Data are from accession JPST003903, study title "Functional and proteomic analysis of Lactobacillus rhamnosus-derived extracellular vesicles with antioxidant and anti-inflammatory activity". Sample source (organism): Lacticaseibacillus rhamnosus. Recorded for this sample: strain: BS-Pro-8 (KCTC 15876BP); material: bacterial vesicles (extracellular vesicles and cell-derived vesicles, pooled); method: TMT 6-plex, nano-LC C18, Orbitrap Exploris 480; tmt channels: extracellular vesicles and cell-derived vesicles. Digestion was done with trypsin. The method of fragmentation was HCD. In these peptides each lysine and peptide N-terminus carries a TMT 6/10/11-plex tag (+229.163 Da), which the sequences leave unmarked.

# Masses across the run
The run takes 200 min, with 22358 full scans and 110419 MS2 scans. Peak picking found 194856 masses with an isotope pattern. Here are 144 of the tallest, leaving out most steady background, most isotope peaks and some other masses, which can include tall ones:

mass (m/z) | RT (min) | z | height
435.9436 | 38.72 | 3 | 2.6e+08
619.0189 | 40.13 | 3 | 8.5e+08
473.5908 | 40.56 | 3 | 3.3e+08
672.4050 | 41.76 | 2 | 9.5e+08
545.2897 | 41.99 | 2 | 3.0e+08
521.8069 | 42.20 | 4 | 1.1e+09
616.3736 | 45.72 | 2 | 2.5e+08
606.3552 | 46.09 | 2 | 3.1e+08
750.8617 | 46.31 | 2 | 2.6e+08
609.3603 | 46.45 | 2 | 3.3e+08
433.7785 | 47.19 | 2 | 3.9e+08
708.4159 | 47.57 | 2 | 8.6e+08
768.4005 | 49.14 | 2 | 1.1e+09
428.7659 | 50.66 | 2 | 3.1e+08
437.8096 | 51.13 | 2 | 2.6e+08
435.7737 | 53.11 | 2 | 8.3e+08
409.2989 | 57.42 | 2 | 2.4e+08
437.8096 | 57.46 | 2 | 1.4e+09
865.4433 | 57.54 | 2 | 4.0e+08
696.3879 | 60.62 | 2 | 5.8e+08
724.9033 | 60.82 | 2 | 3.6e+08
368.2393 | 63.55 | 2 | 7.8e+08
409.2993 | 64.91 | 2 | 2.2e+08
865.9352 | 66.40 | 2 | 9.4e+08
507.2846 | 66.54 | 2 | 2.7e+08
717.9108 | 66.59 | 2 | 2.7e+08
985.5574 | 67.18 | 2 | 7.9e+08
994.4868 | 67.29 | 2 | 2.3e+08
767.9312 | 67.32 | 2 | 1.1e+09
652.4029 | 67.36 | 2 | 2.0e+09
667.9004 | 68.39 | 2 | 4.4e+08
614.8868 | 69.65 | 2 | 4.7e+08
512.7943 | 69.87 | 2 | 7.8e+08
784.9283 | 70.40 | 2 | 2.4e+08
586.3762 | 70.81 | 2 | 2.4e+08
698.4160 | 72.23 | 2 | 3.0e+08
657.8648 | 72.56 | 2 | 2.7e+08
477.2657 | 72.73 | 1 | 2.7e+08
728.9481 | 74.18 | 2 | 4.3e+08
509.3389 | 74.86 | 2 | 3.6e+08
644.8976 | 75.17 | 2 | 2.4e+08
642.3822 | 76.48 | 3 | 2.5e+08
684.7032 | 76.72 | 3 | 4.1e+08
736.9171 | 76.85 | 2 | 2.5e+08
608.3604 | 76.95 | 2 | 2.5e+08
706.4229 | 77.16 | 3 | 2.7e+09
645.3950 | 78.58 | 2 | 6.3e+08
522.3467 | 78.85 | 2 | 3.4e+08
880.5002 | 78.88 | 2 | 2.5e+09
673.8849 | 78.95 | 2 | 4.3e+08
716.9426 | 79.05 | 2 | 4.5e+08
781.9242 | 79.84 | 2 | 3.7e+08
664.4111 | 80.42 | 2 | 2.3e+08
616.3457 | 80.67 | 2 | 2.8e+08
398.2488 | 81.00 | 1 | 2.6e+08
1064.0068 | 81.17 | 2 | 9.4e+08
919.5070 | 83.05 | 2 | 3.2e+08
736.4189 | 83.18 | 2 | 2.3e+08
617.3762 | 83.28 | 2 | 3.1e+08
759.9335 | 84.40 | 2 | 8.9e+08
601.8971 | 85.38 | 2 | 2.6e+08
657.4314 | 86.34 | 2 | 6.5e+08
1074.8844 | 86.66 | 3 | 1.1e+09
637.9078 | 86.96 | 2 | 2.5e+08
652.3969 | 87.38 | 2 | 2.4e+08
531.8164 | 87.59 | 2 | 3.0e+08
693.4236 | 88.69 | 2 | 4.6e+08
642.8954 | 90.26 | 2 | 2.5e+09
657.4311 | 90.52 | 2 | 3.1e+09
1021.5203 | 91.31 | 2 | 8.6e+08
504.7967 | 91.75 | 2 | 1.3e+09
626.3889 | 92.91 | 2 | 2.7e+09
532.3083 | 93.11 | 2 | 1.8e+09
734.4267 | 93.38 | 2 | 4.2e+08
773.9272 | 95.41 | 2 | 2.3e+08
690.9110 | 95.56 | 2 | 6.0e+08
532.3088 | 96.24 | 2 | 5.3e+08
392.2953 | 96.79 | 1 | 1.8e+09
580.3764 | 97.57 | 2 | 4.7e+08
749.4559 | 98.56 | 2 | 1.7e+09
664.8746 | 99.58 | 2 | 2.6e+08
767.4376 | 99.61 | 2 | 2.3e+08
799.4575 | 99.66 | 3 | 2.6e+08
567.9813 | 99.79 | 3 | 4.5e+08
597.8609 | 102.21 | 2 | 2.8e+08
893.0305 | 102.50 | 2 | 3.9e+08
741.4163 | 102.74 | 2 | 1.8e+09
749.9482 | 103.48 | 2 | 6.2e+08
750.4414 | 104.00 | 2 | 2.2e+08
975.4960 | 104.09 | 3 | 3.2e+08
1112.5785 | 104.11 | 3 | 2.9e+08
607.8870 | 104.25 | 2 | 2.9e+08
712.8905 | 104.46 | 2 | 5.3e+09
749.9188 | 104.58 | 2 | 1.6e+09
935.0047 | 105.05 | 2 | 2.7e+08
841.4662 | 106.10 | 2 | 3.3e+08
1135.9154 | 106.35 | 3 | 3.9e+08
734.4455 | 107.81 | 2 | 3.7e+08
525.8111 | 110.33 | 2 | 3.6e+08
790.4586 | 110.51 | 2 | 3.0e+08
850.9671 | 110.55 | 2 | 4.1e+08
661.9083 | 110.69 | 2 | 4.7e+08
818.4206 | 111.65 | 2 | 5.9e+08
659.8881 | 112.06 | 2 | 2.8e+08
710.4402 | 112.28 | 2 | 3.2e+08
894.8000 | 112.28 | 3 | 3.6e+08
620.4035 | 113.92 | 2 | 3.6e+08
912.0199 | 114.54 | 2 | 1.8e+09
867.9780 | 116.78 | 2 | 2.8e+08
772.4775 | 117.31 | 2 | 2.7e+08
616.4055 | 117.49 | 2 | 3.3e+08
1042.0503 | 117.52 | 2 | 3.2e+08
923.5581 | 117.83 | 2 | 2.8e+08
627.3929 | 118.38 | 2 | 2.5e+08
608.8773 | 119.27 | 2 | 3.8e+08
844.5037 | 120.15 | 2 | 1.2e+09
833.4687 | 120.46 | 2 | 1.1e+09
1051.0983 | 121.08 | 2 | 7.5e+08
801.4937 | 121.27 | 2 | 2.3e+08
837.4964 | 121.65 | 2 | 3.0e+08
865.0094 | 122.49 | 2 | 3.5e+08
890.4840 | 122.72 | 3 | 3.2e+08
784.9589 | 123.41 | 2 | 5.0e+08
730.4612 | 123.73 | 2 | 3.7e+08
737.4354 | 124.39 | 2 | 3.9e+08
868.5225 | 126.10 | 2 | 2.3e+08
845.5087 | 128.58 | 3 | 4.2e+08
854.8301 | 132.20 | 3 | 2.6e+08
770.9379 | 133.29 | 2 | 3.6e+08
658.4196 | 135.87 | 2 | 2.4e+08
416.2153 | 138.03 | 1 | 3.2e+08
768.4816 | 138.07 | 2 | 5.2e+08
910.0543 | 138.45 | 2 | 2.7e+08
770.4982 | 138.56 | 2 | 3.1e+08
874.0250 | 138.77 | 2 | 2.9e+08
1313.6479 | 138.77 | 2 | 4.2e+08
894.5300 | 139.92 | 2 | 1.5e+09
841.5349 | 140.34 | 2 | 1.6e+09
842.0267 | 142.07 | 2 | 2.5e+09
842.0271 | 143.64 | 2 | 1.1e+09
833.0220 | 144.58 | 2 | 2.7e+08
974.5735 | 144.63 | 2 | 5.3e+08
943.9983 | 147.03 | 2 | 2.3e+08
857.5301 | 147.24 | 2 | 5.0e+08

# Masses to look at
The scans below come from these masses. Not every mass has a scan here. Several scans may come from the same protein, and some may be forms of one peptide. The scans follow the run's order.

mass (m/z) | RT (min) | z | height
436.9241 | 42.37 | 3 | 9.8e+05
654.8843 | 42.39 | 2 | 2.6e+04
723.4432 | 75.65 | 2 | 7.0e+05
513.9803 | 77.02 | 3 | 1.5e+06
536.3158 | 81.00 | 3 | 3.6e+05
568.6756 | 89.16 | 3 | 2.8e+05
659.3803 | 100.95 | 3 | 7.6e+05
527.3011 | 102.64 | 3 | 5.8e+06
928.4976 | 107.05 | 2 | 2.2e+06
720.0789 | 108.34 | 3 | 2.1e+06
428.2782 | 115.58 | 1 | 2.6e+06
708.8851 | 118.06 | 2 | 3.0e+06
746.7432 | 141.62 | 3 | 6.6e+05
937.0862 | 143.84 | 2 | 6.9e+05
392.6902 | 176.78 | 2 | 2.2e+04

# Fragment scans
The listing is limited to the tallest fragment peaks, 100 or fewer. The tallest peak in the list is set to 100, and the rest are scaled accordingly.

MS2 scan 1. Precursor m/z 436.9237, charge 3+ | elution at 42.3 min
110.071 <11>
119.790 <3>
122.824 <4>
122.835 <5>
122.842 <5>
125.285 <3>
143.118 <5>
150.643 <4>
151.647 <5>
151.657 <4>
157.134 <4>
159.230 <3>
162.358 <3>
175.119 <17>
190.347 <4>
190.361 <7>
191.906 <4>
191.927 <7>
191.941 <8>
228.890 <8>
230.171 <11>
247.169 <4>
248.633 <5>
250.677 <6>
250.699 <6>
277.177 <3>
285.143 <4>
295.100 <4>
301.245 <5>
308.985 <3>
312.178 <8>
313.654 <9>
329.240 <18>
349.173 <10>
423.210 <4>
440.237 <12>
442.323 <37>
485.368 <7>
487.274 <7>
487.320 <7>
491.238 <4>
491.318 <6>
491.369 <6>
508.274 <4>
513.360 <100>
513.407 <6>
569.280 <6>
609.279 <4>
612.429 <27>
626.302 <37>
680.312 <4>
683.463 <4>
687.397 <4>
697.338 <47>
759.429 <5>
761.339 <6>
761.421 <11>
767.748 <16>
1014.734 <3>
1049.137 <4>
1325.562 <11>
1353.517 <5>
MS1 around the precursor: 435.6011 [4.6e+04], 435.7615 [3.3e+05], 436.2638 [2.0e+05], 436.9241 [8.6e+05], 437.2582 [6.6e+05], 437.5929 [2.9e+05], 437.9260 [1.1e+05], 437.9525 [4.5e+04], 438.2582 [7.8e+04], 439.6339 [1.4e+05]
Fragment annotation:
Imm-H	110.071
y1	175.119
intact tag	230.171
y4^2	285.143
a1	301.245
y2	312.178
y5^2	313.654
b1	329.240
y6^2	349.173
y3-NH3	423.210
y3	440.237
b2	442.323
a3	485.368
b3	513.360
y4	569.280
y5-NH3	609.279
b4	612.429
y5	626.302
y6-NH3	680.312
b5	683.463
y6	697.338
Best candidate: VIAVAGEQHR
Reliability: 99%

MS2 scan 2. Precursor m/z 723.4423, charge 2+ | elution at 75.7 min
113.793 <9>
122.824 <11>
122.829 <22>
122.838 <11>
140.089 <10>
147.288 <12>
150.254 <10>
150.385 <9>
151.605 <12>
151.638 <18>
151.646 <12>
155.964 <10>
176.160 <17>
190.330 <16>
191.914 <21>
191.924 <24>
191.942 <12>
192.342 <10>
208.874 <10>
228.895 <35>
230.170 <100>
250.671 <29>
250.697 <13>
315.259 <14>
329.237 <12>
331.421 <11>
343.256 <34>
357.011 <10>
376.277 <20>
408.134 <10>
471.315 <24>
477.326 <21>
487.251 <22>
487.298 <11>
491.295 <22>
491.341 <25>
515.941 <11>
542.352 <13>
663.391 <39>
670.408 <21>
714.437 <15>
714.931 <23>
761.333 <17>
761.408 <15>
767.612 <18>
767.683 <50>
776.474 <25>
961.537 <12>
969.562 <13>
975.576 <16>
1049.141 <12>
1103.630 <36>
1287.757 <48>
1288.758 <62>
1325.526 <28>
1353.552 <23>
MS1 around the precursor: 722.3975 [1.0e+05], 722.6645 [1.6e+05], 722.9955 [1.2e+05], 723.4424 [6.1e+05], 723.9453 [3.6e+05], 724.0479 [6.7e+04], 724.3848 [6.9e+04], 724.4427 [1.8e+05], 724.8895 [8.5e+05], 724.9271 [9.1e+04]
Fragment annotation:
intact tag	230.170
a1	315.259
b1	343.256
y1	376.277
b2	471.315
y2	477.326
b3	542.352
y4	663.391
b4	670.408
parent-H2O^2	714.437
parent-NH3^2	714.931
y5	776.474
b7	969.562
y7	975.576
y8	1103.630
Best candidate: LQAQLGETK
Reliability: 99%

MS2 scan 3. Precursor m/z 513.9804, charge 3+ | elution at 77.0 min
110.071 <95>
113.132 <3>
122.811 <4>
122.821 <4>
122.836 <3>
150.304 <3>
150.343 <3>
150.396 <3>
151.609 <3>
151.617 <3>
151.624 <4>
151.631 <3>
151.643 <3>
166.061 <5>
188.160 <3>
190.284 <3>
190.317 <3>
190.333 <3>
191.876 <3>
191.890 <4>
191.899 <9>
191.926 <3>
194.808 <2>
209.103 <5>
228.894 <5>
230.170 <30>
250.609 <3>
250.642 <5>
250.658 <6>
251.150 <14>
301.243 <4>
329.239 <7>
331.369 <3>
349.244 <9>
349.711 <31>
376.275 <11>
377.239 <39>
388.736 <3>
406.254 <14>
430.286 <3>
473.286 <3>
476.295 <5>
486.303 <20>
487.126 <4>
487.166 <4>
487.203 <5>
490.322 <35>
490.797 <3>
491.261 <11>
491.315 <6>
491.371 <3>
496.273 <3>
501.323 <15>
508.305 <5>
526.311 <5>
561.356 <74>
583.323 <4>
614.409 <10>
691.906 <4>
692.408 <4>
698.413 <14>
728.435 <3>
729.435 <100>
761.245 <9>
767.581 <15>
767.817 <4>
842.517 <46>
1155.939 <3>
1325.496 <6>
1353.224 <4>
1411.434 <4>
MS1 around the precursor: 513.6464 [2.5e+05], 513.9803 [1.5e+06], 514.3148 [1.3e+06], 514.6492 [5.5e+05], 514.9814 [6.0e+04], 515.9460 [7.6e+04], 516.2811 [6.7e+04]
Fragment annotation:
Imm-H	110.071
HA internal	209.103
intact tag	230.170
LH internal	251.150
a1	301.243
b1	329.239
y4^2	349.711
y1	376.275
y5^2	406.254
b2	430.286
y2	490.322
b3	501.323
parent-NH3^3	508.305
y3	561.356
b4	614.409
y4	698.413
b5	729.435
b6	842.517
Best candidate: VTALDLHANK
Reliability: 99%

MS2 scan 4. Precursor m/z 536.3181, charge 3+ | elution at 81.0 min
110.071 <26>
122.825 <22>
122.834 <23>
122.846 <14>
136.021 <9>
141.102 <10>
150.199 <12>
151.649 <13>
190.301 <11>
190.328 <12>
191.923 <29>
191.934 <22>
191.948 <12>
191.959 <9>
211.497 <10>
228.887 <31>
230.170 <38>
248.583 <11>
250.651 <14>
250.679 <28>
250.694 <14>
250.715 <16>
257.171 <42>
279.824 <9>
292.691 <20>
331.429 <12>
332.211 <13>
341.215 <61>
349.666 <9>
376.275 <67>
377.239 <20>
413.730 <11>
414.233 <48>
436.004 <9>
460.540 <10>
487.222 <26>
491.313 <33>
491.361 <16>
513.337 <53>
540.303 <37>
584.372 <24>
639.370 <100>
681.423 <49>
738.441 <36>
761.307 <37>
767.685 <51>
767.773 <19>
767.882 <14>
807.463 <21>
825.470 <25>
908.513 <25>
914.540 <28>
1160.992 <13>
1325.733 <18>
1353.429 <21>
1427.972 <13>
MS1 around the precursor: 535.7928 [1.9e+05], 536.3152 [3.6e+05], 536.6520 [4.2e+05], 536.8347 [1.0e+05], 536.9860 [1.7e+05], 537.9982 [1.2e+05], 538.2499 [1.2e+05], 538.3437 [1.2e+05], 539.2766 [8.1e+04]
Fragment annotation:
Imm-H	110.071
intact tag	230.170
y2^2	257.171
y3^2	292.691
y4^2	341.215
y1	376.275
b1	377.239
y2	513.337
b2	540.303
y3	584.372
b3	639.370
y4	681.423
b4	738.441
b5-H2O	807.463
b5	825.470
b6-H2O	908.513
Best candidate: FYVVSTPAHK
Reliability: 99%

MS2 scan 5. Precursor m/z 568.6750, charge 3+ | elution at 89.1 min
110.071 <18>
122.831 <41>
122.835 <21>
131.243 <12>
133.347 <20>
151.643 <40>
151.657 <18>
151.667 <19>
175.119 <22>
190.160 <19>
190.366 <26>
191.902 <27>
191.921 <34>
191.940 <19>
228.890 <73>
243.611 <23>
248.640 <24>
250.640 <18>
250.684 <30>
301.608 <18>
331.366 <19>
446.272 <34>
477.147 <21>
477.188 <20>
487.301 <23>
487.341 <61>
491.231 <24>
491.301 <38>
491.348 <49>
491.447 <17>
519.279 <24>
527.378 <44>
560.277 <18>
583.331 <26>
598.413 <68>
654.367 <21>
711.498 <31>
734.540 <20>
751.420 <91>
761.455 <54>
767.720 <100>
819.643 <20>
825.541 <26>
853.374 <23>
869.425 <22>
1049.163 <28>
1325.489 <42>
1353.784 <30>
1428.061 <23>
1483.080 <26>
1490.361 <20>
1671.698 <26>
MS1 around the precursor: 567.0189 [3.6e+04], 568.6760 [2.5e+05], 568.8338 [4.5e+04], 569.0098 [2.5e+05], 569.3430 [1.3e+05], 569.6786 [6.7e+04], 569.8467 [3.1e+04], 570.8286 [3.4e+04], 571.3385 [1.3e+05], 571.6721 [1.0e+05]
Fragment annotation:
Imm-H	110.071
y1	175.119
y4	446.272
b3	527.378
y5	583.331
b4	598.413
y6	654.367
b5	711.498
y7	751.420
b6	825.541
Best candidate: ILAAINQPAHASIR
Reliability: 99%

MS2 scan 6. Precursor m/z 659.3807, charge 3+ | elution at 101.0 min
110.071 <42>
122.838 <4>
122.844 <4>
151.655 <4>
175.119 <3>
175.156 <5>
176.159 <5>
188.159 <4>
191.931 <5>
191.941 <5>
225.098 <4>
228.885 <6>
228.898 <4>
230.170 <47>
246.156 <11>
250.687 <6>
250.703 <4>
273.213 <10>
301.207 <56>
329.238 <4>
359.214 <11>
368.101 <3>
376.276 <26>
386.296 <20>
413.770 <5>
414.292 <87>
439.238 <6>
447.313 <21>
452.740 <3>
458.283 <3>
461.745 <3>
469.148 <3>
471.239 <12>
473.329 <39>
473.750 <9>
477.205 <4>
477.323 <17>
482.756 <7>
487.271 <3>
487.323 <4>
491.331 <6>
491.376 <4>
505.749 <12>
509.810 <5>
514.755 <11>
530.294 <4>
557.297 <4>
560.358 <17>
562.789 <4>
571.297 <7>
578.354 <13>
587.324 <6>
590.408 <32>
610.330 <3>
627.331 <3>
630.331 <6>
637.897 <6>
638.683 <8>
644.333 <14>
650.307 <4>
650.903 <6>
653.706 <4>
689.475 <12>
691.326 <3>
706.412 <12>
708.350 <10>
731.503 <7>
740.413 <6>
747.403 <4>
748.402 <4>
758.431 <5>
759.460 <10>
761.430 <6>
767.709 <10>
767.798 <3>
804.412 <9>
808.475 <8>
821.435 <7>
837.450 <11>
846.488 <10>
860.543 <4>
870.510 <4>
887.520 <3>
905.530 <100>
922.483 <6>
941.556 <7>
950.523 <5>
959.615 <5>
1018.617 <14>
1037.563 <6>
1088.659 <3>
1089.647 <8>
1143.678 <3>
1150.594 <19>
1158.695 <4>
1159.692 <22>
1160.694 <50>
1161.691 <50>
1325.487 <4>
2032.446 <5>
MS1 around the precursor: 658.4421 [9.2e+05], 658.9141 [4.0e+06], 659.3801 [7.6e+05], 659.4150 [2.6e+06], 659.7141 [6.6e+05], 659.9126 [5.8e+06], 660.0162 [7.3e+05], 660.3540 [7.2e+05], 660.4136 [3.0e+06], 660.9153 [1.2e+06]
Fragment annotation:
Imm-H	110.071
intact tag	230.170
y1	376.276
y5^2	413.770
y2	477.323
y8^2	578.354
y3	590.408
b10^2	644.333
parent-NH3^3	653.706
y4	689.475
b5-NH3	691.326
b5	708.350
b6-NH3	804.412
b6	821.435
b7	922.483
y6	941.556
b9	1150.594
Best candidate: GGYSNLTLDHVITK
Reliability: 99%

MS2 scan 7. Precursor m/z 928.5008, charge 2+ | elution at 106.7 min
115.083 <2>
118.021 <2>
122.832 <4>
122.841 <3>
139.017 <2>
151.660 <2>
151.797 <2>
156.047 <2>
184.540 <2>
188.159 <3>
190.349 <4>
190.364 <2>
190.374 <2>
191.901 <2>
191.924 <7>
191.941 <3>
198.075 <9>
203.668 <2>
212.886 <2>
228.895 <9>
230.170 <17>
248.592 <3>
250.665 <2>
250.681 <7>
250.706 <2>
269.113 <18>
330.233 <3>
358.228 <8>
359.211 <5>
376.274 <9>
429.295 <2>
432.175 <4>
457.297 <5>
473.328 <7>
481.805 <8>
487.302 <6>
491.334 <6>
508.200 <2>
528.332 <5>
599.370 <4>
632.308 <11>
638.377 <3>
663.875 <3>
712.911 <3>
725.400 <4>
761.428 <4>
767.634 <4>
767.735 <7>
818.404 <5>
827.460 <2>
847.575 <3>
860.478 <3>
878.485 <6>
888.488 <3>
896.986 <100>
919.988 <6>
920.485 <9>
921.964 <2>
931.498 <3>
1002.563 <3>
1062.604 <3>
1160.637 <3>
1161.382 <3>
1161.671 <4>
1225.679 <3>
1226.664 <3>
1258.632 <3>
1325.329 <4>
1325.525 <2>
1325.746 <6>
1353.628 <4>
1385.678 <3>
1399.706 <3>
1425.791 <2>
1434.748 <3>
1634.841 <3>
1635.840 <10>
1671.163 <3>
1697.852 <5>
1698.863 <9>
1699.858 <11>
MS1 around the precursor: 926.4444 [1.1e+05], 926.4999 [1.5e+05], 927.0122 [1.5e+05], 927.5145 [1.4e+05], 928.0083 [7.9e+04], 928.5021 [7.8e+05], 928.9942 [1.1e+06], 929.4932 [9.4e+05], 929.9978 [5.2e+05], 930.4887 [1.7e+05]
Fragment annotation:
intact tag	230.170
a1	330.233
b1	358.228
y1	376.274
a2	429.295
b2	457.297
b3	528.332
b4	599.370
y3	638.377
y4	725.400
b6	860.478
parent-NH3^2	919.988
parent-NH3^2 iso1	920.485
b8	1002.563
y11	1399.706
Best candidate: QVAANFAAESFDK
Reliability: 90%

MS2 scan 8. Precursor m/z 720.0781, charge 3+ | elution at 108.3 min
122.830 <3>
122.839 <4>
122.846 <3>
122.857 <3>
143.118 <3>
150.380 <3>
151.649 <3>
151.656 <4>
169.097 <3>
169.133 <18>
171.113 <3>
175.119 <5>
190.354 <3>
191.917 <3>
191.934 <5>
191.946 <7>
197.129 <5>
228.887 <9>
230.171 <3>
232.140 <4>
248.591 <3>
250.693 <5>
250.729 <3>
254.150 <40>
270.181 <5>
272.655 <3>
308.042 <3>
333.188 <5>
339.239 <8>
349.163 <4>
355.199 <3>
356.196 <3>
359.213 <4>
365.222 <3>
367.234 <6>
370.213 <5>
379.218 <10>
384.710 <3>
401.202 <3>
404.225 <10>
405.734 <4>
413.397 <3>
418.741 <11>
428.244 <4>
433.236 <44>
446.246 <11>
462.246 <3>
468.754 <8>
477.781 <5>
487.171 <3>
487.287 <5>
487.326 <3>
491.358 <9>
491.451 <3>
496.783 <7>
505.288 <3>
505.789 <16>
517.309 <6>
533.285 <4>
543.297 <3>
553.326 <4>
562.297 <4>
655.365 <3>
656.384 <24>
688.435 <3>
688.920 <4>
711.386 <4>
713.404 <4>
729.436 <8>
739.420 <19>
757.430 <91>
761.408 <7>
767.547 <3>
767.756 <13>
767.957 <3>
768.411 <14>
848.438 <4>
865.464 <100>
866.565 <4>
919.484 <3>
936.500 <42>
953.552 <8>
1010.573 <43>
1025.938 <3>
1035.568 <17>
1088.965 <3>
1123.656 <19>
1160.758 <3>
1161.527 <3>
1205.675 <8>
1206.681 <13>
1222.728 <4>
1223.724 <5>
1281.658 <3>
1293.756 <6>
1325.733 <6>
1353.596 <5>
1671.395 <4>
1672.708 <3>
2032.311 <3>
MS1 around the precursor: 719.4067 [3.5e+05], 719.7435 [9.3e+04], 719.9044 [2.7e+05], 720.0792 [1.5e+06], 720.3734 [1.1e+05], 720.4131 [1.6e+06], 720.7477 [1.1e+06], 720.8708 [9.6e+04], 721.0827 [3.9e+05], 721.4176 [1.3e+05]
Fragment annotation:
GL-CO internal	143.118
AP internal	169.097
PV-CO internal	169.133
GL internal	171.113
y1	175.119
PV internal	197.129
intact tag	230.171
PVG internal	254.150
VGL internal	270.181
y3	333.188
PGGH internal	349.163
TPVG internal	355.199
y7^2	356.196
b1	359.213
PVGL internal	367.234
y8^2	384.710
y4	404.225
y9^2	433.236
b2	446.246
PGGHL internal	462.246
y10^2	468.754
y5	517.309
PGGHLA internal	533.285
b3	543.297
b4	656.384
y7	711.386
a5	729.436
b5-H2O	739.420
b5	757.430
y8	768.411
y9-NH3	848.438
y9	865.464
y10	936.500
b7	953.552
b8	1010.573
y11	1035.568
b9	1123.656
y13	1205.675
b10	1222.728
b10 iso1	1223.724
b11	1293.756
Best candidate: ESPLTPVGLVAPGGHLAGTR
Reliability: 99%

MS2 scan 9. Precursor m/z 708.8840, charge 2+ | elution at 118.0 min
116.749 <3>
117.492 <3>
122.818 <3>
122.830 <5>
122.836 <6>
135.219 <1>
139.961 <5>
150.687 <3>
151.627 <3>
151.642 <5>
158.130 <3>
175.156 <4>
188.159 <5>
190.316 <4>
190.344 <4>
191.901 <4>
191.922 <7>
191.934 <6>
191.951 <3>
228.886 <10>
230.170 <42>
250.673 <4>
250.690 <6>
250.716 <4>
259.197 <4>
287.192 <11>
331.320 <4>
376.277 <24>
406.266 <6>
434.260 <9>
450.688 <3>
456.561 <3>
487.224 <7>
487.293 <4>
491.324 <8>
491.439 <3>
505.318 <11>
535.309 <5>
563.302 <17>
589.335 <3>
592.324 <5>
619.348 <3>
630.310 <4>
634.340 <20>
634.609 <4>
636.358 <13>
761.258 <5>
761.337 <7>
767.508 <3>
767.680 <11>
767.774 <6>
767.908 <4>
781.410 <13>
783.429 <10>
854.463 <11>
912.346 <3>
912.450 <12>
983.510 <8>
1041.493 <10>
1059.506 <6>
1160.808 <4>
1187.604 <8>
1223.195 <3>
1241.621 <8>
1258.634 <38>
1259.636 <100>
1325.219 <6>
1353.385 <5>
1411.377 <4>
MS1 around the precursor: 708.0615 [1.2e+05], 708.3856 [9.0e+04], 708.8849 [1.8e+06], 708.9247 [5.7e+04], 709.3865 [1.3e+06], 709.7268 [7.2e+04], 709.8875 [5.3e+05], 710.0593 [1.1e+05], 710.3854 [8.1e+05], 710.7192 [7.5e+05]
Fragment annotation:
intact tag	230.170
a1	259.197
b1	287.192
y1	376.277
a2	406.266
b2	434.260
y2	505.318
a3	535.309
b3	563.302
b4	634.340
y3	636.358
b5	781.410
y4	783.429
y5	854.463
b6	912.450
y6	983.510
b7	1041.493
Best candidate: GFEAFMEK
Reliability: 99%

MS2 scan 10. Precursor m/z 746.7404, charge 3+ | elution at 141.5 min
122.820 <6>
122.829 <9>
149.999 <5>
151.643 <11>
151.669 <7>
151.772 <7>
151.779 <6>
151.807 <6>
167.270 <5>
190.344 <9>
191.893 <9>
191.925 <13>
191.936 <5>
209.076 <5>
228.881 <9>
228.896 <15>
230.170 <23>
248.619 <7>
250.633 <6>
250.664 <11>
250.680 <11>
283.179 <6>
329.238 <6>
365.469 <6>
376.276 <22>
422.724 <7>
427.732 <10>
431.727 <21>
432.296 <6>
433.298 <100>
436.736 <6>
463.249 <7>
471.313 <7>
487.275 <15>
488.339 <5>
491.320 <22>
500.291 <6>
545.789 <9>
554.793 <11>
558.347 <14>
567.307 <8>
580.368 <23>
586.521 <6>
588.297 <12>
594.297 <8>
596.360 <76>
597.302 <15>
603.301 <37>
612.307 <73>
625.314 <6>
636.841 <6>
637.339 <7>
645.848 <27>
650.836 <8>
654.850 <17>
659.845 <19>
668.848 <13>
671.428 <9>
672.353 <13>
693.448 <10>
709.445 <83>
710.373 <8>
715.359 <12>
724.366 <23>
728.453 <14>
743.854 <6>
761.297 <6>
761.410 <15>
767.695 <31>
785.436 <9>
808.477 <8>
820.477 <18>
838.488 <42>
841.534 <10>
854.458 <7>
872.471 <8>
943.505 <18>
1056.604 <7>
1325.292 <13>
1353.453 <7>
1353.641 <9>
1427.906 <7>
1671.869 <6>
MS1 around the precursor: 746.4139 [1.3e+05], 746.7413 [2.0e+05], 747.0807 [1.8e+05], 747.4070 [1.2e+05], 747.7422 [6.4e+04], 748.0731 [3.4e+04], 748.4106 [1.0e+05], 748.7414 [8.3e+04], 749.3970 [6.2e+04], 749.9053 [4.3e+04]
Fragment annotation:
intact tag	230.170
y1	376.276
y2	433.298
y3	580.368
b4	672.353
y4	693.448
b5	785.436
y5	808.477
b6-H2O	854.458
b6	872.471
b7	943.505
Best candidate: QQDALSALSGGATDLFGK via the M+1 peak
Reliability: 90%

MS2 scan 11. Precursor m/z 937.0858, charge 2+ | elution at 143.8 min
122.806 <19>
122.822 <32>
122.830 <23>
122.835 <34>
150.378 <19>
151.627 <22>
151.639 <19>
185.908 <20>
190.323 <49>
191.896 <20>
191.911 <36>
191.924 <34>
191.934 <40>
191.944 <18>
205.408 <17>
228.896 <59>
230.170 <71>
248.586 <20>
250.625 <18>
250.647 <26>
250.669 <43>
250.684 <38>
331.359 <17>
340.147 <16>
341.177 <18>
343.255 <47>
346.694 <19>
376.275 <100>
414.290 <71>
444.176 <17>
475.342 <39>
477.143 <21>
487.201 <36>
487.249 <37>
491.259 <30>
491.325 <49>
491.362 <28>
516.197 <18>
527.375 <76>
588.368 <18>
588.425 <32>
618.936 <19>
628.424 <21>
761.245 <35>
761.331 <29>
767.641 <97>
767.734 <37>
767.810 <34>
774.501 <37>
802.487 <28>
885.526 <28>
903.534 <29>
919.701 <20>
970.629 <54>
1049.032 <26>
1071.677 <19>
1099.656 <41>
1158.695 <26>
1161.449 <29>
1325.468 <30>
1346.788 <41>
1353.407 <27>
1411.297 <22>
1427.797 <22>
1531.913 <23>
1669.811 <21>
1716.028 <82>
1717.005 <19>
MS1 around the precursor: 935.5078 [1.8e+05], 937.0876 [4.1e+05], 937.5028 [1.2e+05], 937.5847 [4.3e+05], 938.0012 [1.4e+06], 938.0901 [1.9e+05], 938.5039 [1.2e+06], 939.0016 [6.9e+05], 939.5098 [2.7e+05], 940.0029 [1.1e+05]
Fragment annotation:
intact tag	230.170
b1	343.255
y1	376.275
b2	414.290
y2	475.342
b3	527.375
y3	588.425
b4	628.424
y4	774.501
b6	802.487
b7-H2O	885.526
b7	903.534
y6	970.629
y7	1071.677
b9	1099.656
y8	1158.695
y10	1346.788
Best candidate: LAITSSTPVWLVK
Reliability: 99%

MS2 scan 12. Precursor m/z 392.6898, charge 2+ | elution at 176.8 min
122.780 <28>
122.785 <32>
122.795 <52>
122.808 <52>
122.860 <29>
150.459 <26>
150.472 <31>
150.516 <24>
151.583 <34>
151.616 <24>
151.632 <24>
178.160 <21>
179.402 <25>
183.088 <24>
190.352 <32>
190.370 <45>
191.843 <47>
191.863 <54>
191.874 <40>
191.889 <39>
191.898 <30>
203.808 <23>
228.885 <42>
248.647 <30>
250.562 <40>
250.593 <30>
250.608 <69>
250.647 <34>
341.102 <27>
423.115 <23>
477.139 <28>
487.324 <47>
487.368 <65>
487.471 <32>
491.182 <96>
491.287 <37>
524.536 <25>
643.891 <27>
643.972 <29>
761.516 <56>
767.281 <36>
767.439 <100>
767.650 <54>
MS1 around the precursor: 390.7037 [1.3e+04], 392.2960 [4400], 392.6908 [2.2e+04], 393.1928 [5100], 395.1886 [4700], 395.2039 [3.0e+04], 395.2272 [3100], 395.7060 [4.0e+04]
Fragment annotation: no assignments
Best candidate: unassigned

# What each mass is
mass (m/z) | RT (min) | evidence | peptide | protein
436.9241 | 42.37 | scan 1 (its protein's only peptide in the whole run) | VIAVAGEQHR | NADPH:quinone reductase (A0AAX0K1N2) (rests on one peptide)
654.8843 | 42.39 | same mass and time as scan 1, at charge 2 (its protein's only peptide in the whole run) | VIAVAGEQHR | NADPH:quinone reductase (A0AAX0K1N2) (rests on one peptide)
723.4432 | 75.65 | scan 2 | LQAQLGETK | rsmB
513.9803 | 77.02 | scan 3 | VTALDLHANK | rsmB
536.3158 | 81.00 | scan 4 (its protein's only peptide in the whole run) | FYVVSTPAHK | kduI (rests on one peptide)
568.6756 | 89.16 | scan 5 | ILAAINQPAHASIR | rsmB
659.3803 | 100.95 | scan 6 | GGYSNLTLDHVITK | rsmB
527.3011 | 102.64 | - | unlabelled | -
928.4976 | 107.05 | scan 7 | QVAANFAAESFDK | rsmB
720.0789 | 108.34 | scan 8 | ESPLTPVGLVAPGGHLAGTR | rsmB
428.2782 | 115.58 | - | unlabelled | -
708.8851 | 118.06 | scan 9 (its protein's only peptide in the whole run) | GFEAFMEK | secG (rests on one peptide)
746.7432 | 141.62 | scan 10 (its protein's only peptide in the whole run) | QQDALSALSGGATDLFGK via the M+1 peak | secG (rests on one peptide)
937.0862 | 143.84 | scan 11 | LAITSSTPVWLVK | rsmB
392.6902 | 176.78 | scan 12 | unlabelled | -

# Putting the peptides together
- Scans 2, 3, 5, 6, 7, 8 and 11: 7 peptides of 16S rRNA (cytosine(967)-C(5))-methyltransferase (rsmB, A0AB74IBM3). These scans cover residues 21-34, 143-155, 157-165, 169-182, 206-225, 280-289 and 315-327 of its 446 residues.
- Scans 9 and 10: 2 peptides of Protein-export membrane protein SecG (secG, A0A2A5L6R0). These scans cover residues 27-44 and 49-56 of its 78 residues.